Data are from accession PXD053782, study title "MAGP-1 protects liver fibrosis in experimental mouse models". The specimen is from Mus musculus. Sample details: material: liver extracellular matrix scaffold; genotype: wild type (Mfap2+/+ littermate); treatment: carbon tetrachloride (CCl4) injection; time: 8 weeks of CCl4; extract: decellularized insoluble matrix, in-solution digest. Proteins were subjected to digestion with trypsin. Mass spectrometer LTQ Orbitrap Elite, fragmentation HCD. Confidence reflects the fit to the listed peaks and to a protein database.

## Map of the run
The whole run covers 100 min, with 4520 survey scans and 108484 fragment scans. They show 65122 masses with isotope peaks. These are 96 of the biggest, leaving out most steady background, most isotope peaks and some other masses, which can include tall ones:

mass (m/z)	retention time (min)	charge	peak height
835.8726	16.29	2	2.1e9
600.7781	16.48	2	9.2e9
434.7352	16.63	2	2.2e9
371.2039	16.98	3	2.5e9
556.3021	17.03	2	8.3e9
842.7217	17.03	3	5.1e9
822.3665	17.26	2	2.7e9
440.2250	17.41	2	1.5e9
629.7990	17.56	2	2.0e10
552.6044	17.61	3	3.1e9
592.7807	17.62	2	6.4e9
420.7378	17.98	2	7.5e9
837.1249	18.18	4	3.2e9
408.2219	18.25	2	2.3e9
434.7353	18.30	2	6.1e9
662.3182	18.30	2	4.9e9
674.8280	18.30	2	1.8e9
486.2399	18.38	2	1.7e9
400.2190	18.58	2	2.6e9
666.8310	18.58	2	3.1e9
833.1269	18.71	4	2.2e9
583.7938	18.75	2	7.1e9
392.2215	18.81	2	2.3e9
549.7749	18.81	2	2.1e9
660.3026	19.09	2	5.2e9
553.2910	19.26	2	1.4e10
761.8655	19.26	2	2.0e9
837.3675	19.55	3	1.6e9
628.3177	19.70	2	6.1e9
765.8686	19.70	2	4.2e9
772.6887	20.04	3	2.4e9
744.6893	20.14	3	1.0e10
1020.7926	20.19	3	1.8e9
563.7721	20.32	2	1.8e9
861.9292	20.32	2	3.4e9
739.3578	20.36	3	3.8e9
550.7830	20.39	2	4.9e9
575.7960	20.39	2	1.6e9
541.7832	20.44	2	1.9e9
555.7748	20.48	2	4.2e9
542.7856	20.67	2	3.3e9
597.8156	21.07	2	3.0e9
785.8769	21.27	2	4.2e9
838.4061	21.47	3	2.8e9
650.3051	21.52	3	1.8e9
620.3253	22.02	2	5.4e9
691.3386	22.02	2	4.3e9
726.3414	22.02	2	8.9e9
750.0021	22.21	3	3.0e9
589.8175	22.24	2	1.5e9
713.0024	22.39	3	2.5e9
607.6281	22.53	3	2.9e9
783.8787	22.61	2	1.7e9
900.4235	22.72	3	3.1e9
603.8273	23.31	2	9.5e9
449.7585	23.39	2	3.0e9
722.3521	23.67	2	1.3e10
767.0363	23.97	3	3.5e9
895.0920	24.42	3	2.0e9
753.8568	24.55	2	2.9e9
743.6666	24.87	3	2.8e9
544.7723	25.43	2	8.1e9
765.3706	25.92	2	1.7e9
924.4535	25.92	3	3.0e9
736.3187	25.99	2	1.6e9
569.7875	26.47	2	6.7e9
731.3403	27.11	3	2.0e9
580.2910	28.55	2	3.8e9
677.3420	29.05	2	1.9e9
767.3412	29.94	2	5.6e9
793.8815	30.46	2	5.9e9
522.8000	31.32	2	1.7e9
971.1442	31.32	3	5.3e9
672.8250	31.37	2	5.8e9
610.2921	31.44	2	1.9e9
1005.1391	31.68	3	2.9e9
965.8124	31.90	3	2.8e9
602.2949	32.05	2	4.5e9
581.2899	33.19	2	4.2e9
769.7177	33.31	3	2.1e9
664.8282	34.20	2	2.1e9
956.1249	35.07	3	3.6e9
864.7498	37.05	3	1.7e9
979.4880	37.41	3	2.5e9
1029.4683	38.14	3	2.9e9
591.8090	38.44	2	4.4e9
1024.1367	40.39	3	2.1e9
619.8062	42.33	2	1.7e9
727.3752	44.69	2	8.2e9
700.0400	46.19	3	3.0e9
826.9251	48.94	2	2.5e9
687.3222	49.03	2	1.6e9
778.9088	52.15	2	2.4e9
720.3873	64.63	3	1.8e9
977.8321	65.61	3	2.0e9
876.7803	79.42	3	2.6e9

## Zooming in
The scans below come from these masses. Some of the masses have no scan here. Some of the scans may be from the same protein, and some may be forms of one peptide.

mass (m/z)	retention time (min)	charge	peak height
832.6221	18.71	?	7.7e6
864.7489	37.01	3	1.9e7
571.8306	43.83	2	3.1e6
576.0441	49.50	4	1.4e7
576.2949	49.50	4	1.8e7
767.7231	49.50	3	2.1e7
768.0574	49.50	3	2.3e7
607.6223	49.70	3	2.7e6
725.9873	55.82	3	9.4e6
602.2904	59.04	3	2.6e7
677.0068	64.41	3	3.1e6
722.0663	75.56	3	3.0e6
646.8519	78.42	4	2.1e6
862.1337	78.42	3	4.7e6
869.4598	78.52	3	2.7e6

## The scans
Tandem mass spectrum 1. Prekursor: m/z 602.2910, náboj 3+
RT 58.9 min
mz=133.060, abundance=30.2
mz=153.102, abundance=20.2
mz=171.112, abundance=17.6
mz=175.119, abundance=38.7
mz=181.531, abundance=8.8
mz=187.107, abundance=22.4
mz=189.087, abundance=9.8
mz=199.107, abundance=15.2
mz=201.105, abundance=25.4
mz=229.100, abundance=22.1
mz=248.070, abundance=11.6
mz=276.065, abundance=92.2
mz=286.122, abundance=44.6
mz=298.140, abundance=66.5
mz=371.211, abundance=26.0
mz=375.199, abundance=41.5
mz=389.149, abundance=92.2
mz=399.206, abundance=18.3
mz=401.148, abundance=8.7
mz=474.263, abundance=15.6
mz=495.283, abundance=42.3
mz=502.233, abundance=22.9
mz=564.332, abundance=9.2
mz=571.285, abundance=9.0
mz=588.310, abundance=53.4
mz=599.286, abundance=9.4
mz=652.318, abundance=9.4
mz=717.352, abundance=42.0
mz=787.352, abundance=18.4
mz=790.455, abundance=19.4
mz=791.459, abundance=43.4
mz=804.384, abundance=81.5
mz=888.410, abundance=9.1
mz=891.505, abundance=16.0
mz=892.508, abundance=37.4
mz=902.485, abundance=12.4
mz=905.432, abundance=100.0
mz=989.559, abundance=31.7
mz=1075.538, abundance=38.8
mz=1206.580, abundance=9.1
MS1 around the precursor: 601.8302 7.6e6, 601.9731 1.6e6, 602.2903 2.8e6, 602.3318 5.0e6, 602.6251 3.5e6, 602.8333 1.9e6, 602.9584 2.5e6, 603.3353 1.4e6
Peak labels: y1 = 175.119; y3 = 375.199; y4 = 474.263; y5 = 588.310; y6 = 717.352; y7 = 804.384; y8 = 905.432; y10 = 1075.538; y11 = 1206.580; y12++ = 652.318; b2 = 276.065; b3 = 389.149; b4 = 502.233; b5 = 599.286; b7 = 787.352; y5-NH3 = 571.285; y8-NH3 = 888.410; a2 = 248.070; internal-GI = 171.112; internal-TS = 189.087; internal-PM-CO = 201.105; internal-PM = 229.100; internal-PMG = 286.122; internal-IPMG = 399.206
Likeliest peptide: DC(+57.02)LIPMGITSENVAER [confident, 99%]

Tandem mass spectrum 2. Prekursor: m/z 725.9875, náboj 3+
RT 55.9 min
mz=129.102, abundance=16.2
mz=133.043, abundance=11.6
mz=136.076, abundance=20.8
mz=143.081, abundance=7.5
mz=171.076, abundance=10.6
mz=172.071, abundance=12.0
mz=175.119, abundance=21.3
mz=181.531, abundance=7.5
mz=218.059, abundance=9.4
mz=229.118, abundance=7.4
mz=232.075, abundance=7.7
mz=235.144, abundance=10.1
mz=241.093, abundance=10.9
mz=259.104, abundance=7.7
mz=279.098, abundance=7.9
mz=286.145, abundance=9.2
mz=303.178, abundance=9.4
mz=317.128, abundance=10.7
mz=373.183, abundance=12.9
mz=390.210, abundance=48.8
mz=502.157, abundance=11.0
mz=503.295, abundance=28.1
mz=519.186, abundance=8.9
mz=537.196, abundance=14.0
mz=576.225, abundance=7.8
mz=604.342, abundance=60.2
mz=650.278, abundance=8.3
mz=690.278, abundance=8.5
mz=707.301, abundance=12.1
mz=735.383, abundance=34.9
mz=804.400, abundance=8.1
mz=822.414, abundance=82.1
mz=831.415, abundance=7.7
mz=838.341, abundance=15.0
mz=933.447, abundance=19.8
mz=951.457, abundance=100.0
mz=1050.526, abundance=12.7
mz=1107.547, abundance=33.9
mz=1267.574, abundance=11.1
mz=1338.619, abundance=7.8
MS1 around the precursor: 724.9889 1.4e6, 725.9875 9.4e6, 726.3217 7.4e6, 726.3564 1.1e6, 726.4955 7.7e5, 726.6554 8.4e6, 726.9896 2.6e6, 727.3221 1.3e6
Peak labels: y1 = 175.119; y2 = 303.178; y3 = 390.210; y4 = 503.295; y5 = 604.342; y6 = 735.383; y7 = 822.414; y8 = 951.457; y9 = 1050.526; y10 = 1107.547; y11 = 1267.574; y12 = 1338.619; b2 = 172.071; b3 = 259.104; b5 = 537.196; b6 = 650.278; b7 = 707.301; b8 = 838.341; y3-NH3 = 373.183; y7-H2O = 804.400; y8-H2O = 933.447; b3-H2O = 241.093; b5-H2O = 519.186; b7-NH3 = 690.278; internal-C(+57.02)G = 218.059; internal-DI = 229.118; internal-AC(+57.02) = 232.075; internal-YD = 279.098; internal-C(+57.02)GV = 317.128; imm C(cam) = 133.043; imm Y = 136.076
Likeliest peptide: NGSYDIGMAC(+57.02)GVESMTLSQR [confident, 99%]

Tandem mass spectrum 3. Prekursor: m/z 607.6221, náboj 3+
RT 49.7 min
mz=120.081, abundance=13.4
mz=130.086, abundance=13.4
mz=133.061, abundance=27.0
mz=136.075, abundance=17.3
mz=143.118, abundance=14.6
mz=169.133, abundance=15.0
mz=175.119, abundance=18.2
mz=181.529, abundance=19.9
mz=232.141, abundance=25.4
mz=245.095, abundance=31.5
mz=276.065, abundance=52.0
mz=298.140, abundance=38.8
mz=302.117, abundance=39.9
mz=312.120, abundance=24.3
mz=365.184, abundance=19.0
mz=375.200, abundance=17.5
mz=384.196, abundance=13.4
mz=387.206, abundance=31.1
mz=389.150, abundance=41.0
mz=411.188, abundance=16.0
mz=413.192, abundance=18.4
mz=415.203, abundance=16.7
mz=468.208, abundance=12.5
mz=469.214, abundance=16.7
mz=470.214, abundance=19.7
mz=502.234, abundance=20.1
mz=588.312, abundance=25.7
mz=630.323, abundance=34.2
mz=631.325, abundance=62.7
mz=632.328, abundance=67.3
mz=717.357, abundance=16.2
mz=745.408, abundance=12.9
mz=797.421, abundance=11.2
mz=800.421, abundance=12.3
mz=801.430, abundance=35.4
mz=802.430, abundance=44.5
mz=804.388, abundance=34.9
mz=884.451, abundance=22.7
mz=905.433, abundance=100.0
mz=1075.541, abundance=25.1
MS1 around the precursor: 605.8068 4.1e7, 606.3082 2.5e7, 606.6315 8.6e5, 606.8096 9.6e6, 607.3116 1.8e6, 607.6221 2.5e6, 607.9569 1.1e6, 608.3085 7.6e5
Relative to scan 1, the neutral mass is about 15.99 Da heavier. Shared peaks include that scan's b4, y1, y3, y5, y6, y7, y8 and y10.
Peak labels: y1 = 175.119; y3 = 375.200; y5 = 588.312; y6 = 717.357; y7 = 804.388; y8 = 905.433; y10 = 1075.541; b2 = 276.065; b3 = 389.150; b4 = 502.234; internal-PM(+15.99)G = 302.117; internal-C(+57.02)LI = 387.206; internal-IPM(+15.99)G = 415.203
Likeliest peptide: DC(+57.02)LIPM(+15.99)GITSENVAER [confident, 99%]

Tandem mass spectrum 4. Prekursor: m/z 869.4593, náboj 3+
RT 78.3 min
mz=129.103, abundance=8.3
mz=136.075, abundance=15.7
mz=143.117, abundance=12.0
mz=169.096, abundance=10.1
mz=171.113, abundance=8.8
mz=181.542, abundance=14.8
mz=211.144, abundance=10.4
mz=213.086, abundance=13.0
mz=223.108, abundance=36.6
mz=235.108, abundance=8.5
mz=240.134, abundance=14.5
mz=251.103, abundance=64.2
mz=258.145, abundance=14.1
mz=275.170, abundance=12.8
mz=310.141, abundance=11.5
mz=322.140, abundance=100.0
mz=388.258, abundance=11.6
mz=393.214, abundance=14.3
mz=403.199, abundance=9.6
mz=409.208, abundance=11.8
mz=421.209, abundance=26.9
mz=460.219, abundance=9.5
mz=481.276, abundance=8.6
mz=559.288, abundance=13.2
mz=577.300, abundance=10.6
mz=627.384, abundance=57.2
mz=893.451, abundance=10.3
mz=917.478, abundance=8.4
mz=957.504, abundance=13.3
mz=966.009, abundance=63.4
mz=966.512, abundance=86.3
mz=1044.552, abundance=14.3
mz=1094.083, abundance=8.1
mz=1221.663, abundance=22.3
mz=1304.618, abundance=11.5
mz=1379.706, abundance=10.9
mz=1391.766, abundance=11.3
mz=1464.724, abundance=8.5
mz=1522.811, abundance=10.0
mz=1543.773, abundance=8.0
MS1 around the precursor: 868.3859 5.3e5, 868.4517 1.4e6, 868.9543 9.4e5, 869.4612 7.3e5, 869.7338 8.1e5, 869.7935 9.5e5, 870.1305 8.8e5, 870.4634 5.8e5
Peak labels: no ion series assigned
Likeliest peptide: no confident match

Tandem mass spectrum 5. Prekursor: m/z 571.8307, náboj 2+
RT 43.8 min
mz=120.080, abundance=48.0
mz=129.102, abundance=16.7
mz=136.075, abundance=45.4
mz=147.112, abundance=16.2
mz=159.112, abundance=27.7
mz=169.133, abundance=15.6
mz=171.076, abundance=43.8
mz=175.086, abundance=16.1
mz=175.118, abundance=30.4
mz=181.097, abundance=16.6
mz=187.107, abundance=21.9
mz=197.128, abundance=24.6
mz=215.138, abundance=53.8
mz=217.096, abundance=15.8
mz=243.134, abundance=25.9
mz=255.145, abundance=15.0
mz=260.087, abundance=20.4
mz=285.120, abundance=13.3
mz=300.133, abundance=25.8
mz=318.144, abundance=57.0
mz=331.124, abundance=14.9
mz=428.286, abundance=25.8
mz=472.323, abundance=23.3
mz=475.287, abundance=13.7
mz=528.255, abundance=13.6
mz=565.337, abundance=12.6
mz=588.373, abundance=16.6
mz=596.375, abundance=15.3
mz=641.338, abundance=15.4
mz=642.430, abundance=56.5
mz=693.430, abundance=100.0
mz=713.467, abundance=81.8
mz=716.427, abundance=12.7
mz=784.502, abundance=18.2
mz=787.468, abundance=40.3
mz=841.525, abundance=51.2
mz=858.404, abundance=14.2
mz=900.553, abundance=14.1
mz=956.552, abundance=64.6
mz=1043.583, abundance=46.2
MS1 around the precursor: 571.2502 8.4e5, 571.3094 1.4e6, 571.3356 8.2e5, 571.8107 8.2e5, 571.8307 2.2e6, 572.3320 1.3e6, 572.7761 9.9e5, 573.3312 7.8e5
Peak labels: y1 = 175.118; y4 = 472.323; y6 = 642.430; y7 = 713.467; y8 = 784.502; y9 = 841.525; y10 = 956.552; y11 = 1043.583; b2 = 187.107; a2 = 159.112; internal-SDG = 260.087; internal-SDGA = 331.124
Likeliest peptide: VSDGAAAVLLAR [confident, 99%]

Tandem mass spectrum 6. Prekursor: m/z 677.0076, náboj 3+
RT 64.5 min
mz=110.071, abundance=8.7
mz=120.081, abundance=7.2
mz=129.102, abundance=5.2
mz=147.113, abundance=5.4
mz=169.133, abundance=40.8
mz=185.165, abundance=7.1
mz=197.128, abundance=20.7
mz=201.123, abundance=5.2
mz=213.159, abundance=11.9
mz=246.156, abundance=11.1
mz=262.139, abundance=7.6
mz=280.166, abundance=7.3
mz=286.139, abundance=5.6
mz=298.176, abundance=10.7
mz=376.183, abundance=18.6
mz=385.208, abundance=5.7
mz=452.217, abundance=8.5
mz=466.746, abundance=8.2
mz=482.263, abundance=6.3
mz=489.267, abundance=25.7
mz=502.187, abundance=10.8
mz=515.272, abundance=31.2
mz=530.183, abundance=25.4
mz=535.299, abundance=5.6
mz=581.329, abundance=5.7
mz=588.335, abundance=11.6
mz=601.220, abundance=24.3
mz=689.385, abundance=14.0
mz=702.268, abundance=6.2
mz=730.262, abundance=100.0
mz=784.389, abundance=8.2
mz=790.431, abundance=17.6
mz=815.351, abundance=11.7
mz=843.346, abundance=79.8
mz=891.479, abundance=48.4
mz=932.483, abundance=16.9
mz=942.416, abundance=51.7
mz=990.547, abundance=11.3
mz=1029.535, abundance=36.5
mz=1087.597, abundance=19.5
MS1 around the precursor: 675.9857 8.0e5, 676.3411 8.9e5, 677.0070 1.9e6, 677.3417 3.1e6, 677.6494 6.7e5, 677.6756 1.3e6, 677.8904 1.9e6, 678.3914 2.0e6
Peak labels: y1 = 147.113; y2 = 262.139; y3 = 376.183; y4 = 489.267; y5 = 588.335; y6 = 689.385; y7 = 790.431; y8 = 891.479; y9 = 990.547; y10 = 1087.597; b4 = 530.183; b5 = 601.220; b6 = 730.262; b7 = 843.346; b8 = 942.416; y1-H2O = 129.102; y10-H2O++ = 535.299; a4 = 502.187; a6 = 702.268; a7 = 815.351; internal-VP-CO = 169.133; internal-IV-CO = 185.165; internal-VP = 197.128; internal-VT = 201.123; internal-IV = 213.159; internal-PVT-H2O = 280.166; internal-PVT = 298.176; imm H = 110.071; imm F = 120.081
Likeliest peptide: (+27.99)-GC(+57.02)FHAEIVPVTTTVLNDK [probable, 85%]

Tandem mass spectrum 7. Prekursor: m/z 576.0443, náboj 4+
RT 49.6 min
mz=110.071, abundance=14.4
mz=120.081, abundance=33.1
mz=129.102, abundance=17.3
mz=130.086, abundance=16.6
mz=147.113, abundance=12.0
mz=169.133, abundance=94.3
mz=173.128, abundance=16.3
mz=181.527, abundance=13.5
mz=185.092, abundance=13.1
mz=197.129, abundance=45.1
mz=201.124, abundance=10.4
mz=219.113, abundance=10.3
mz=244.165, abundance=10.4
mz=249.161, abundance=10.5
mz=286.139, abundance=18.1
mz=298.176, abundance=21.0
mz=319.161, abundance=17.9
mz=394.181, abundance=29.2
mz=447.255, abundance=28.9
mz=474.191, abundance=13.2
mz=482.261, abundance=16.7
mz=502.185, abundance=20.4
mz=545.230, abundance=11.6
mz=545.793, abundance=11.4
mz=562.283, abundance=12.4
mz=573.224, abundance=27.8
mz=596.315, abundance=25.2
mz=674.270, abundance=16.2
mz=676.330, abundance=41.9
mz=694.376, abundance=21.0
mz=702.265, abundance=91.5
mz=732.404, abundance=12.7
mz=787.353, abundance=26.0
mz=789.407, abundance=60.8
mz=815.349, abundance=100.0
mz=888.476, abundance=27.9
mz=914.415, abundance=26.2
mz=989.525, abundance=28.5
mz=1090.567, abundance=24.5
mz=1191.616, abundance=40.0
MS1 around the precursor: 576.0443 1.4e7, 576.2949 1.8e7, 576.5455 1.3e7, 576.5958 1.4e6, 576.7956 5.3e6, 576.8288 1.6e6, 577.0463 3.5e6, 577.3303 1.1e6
Peak labels: y1 = 147.113; y3 = 319.161; y4 = 447.255; y5 = 562.283; y6 = 676.330; y7 = 789.407; y8 = 888.476; y9 = 989.525; y10 = 1090.567; y10++ = 545.793; y11 = 1191.616; y11++ = 596.315; y13++ = 694.376; b4 = 502.185; b5 = 573.224; b6 = 702.265; b7 = 815.349; b8 = 914.415; y1-H2O = 129.102; y1-NH3 = 130.086; a4 = 474.191; a5 = 545.230; a6 = 674.270; a7 = 787.353; internal-VP-CO = 169.133; internal-VT-CO = 173.128; internal-VP = 197.129; internal-VT = 201.124; internal-PVT = 298.176; imm H = 110.071; imm F = 120.081
Likeliest peptide: GC(+57.02)FHAEIVPVTTTVLNDKGDK [confident, 99%]

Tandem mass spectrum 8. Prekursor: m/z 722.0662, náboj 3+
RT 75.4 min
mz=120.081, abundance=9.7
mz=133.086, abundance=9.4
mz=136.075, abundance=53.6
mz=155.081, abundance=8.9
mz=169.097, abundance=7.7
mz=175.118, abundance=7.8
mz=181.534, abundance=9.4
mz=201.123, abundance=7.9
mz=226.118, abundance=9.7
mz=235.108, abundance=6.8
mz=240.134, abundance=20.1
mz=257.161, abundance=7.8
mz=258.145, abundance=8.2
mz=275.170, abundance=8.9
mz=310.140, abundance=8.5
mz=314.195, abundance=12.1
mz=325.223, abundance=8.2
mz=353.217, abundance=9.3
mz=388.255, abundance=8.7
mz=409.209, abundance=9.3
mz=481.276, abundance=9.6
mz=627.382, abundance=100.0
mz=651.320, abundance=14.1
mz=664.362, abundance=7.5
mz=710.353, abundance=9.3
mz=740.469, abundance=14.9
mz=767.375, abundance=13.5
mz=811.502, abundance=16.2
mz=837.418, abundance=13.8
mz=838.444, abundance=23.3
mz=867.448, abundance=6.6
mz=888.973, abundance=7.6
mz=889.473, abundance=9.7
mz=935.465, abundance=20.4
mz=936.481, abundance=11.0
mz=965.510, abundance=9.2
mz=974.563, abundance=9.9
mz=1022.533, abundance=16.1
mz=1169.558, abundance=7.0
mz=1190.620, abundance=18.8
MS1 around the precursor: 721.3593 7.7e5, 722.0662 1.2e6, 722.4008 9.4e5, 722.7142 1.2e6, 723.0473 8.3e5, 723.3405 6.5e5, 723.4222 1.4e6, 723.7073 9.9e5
Peak labels: y2 = 275.170; y3 = 388.255; y6 = 627.382; y6++ = 314.195; y7 = 740.469; y8 = 811.502; y9 = 974.563; b4 = 353.217; b7 = 664.362; b10 = 965.510; b11 = 1022.533; b13 = 1190.620; y2-H2O = 257.161; y2-NH3 = 258.145; a4 = 325.223; internal-GP = 155.081; internal-PA = 169.097; internal-GPA = 226.118; internal-AY = 235.108; internal-PAA = 240.134; internal-PPD = 310.140; internal-VPPD = 409.209; internal-PAALQ = 481.276; imm Y = 136.075
Likeliest peptide: VGVPPDVMGIGPAYAIPAALQK [probable, 90%]

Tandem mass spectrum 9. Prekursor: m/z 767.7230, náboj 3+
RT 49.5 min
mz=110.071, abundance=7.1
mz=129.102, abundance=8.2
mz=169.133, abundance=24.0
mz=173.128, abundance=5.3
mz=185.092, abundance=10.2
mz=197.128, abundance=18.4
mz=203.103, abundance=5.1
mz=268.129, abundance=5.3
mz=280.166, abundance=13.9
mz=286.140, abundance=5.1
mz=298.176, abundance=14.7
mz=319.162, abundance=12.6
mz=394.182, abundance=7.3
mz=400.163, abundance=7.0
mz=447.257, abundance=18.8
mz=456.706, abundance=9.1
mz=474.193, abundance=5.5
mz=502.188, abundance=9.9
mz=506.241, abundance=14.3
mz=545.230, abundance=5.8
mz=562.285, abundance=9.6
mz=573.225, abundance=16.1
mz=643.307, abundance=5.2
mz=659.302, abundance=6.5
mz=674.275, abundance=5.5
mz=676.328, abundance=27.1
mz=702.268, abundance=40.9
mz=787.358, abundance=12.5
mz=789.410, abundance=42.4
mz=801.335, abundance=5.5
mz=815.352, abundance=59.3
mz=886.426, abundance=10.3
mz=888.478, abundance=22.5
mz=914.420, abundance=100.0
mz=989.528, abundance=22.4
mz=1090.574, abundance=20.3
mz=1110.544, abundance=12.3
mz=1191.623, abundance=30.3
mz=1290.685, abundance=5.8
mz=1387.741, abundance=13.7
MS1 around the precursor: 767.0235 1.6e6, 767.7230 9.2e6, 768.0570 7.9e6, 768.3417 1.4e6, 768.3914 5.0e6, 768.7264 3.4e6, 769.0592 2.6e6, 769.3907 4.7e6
Same neutral mass as scan 7, in a different charge state and at about the same time. The peaks in common include that scan's y4, y5, y6, y7, y8, y9, y10 and y11.
Peak labels: y3 = 319.162; y4 = 447.257; y5 = 562.285; y6 = 676.328; y7 = 789.410; y8 = 888.478; y9 = 989.528; y10 = 1090.574; y11 = 1191.623; y12 = 1290.685; y13 = 1387.741; b4 = 502.188; b5 = 573.225; b6 = 702.268; b7 = 815.352; b8 = 914.420; b9++ = 506.241; b10 = 1110.544; y1-H2O = 129.102; y6-NH3 = 659.302; a4 = 474.193; a5 = 545.230; a6 = 674.275; a7 = 787.358; a8 = 886.426; internal-VP-CO = 169.133; internal-TT-H2O = 185.092; internal-VP = 197.128; internal-TT = 203.103; internal-PVT-H2O = 280.166; internal-PVT = 298.176; imm H = 110.071
Likeliest peptide: GC(+57.02)FHAEIVPVTTTVLNDKGDK [confident, 99%]

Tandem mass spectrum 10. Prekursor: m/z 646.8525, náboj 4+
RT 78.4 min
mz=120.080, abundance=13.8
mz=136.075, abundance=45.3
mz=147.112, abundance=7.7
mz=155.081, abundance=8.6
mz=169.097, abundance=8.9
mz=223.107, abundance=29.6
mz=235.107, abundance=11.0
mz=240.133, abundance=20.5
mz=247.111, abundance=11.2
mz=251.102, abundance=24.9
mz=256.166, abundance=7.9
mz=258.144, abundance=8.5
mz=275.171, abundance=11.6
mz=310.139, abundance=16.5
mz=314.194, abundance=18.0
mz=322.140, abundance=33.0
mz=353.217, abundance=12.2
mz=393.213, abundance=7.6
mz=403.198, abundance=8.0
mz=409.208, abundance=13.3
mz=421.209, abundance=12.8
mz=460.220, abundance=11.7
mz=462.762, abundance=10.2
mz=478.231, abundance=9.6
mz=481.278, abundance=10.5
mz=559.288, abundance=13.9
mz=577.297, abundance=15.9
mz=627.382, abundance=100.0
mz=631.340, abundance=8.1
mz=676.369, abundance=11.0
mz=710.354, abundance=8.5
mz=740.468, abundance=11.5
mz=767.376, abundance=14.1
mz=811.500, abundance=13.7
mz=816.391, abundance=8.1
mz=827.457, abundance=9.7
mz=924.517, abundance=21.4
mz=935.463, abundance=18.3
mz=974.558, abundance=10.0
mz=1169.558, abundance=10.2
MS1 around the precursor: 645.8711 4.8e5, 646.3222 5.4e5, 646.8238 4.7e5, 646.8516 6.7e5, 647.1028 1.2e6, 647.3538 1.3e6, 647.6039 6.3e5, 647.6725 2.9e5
Compared with scan 8, this peptide measures about 420.20 Da heavier. The peaks in common include that scan's y2, y6, y6++, y7, y8 and y9.
Peak labels: y1 = 147.112; y2 = 275.171; y6 = 627.382; y6++ = 314.194; y7 = 740.468; y8 = 811.500; y9 = 974.558; b2 = 251.102; b3 = 322.140; b4 = 421.209; b6 = 577.297; b7 = 676.369; y2-NH3 = 258.144; b4-H2O = 403.198; b6-H2O = 559.288; a2 = 223.107; a4 = 393.213; internal-GP = 155.081; internal-PA = 169.097; internal-YA = 235.107; internal-PAA = 240.133; internal-VVG = 256.166; internal-PPD = 310.139; internal-VGVP = 353.217; internal-VPPD = 409.208; internal-PAALQ = 481.278; imm Y = 136.075
Likeliest peptide: SYAVVGVPPDVMGIGPAYAIPAALQK [probable, 90%]

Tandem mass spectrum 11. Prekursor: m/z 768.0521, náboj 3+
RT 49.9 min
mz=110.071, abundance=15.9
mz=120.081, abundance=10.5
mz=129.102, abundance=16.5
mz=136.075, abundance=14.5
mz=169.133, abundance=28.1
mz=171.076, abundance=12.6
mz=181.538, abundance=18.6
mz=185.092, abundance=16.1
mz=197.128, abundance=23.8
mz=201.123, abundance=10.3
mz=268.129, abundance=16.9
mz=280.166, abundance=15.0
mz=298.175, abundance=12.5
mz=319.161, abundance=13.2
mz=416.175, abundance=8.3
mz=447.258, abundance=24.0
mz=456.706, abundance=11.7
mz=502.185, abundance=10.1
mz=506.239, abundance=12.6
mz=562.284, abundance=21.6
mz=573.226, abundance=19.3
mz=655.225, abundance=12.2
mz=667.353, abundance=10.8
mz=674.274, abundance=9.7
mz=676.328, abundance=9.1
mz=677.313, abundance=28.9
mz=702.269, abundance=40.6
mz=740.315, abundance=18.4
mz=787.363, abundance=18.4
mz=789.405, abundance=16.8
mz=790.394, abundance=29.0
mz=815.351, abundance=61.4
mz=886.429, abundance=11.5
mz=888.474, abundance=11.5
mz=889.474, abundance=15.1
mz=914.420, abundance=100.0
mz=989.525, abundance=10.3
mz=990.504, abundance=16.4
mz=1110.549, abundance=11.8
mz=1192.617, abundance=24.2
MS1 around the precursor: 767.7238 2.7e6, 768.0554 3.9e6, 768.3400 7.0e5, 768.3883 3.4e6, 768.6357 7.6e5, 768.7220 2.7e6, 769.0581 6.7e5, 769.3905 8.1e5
Relative to scan 7, this peptide measures about 0.99 Da heavier. Shared peaks include that scan's b4, b5, b6, b7, b8, y3, y4 and y5. Moved by the same mass: that scan's y6 to 677.313, y7 to 790.394, y8 to 889.474, y9 to 990.504, y11 to 1192.617.
Peak labels: y3 = 319.161; y4 = 447.258; y5 = 562.284; y6 = 677.313; y7 = 790.394; y8 = 889.474; y9 = 990.504; y11 = 1192.617; b4 = 502.185; b5 = 573.226; b6 = 702.269; b7 = 815.351; b8 = 914.420; b9++ = 506.239; b10 = 1110.549; y1-H2O = 129.102; a6 = 674.274; a8 = 886.429; internal-VP-CO = 169.133; internal-VP = 197.128; internal-VT = 201.123; internal-PVT-H2O = 280.166; internal-PVT = 298.175; internal-N(+0.98)DKG = 416.175; imm H = 110.071; imm F = 120.081
Likeliest peptide: GC(+57.02)FHAEIVPVTTTVLN(+0.98)DKGDK [probable, 90%]

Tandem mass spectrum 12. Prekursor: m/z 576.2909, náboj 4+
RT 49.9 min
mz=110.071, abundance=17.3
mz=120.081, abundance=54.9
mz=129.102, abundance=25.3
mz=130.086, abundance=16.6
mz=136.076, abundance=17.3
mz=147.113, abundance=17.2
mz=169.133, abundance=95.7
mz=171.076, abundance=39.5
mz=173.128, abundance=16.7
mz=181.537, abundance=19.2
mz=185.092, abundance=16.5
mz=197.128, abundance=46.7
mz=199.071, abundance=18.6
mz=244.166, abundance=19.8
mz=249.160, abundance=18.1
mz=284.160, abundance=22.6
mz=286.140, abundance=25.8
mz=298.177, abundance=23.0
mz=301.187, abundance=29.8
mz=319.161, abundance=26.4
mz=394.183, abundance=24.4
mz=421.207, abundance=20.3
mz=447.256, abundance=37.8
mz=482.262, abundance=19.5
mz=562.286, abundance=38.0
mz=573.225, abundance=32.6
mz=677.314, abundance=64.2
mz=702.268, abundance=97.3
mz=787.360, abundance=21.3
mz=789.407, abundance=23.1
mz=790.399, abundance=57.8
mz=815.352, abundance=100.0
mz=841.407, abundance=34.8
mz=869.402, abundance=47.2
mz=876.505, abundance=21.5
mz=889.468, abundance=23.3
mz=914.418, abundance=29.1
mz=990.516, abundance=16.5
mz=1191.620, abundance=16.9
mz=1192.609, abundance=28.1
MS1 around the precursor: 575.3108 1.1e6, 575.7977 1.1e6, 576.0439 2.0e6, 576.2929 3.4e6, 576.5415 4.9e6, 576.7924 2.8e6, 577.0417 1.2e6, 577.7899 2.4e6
Same neutral mass as scan 11, at another charge and at about the same time. The peaks in common include that scan's y3, y4, y5, y6, y7, y8, y9 and y11.
Peak labels: y1 = 147.113; y3 = 319.161; y4 = 447.256; y5 = 562.286; y6 = 677.314; y7 = 790.399; y8 = 889.468; y9 = 990.516; y11 = 1192.609; b5 = 573.225; b6 = 702.268; b7 = 815.352; b8 = 914.418; y1-H2O = 129.102; y1-NH3 = 130.086; a7 = 787.360; internal-VP-CO = 169.133; internal-VP = 197.128; internal-PVT = 298.177; imm H = 110.071; imm F = 120.081
Likeliest peptide: GC(+57.02)FHAEIVPVTTTVLN(+0.98)DKGDK [confident, 99%]

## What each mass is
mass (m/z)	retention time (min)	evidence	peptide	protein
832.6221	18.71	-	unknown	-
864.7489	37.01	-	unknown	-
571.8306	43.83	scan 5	VSDGAAAVLLAR	Acaa1b (or a close relative)
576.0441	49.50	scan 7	GC(+57.02)FHAEIVPVTTTVLNDKGDK	Acaa1b
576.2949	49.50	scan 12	GC(+57.02)FHAEIVPVTTTVLN(+0.98)DKGDK	Acaa1b
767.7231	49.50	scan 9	GC(+57.02)FHAEIVPVTTTVLNDKGDK	Acaa1b
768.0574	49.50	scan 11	GC(+57.02)FHAEIVPVTTTVLN(+0.98)DKGDK	Acaa1b
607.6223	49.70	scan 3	DC(+57.02)LIPM(+15.99)GITSENVAER	Acaa1b
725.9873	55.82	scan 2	NGSYDIGMAC(+57.02)GVESMTLSQR	Acaa1b
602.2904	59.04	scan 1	DC(+57.02)LIPMGITSENVAER	Acaa1b
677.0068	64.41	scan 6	(+27.99)-GC(+57.02)FHAEIVPVTTTVLNDK	Acaa1b
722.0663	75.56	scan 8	VGVPPDVMGIGPAYAIPAALQK	Acaa1b (or a close relative)
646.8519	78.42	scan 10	SYAVVGVPPDVMGIGPAYAIPAALQK	Acaa1b (or a close relative)
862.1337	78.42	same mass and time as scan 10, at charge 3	SYAVVGVPPDVMGIGPAYAIPAALQK	Acaa1b (or a close relative)
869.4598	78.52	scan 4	unknown	-

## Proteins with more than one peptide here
- Scans 1, 2, 3, 5, 6, 7, 8, 9, 10, 11 and 12: 7 peptides of 3-ketoacyl-CoA thiolase B, peroxisomal (Acaa1b, Q8VCH0). These scans cover residues 139-158, 176-191, 217-237, 278-289 and 306-331 of its 424 residues. 3 of the peptides could also come from a close relative.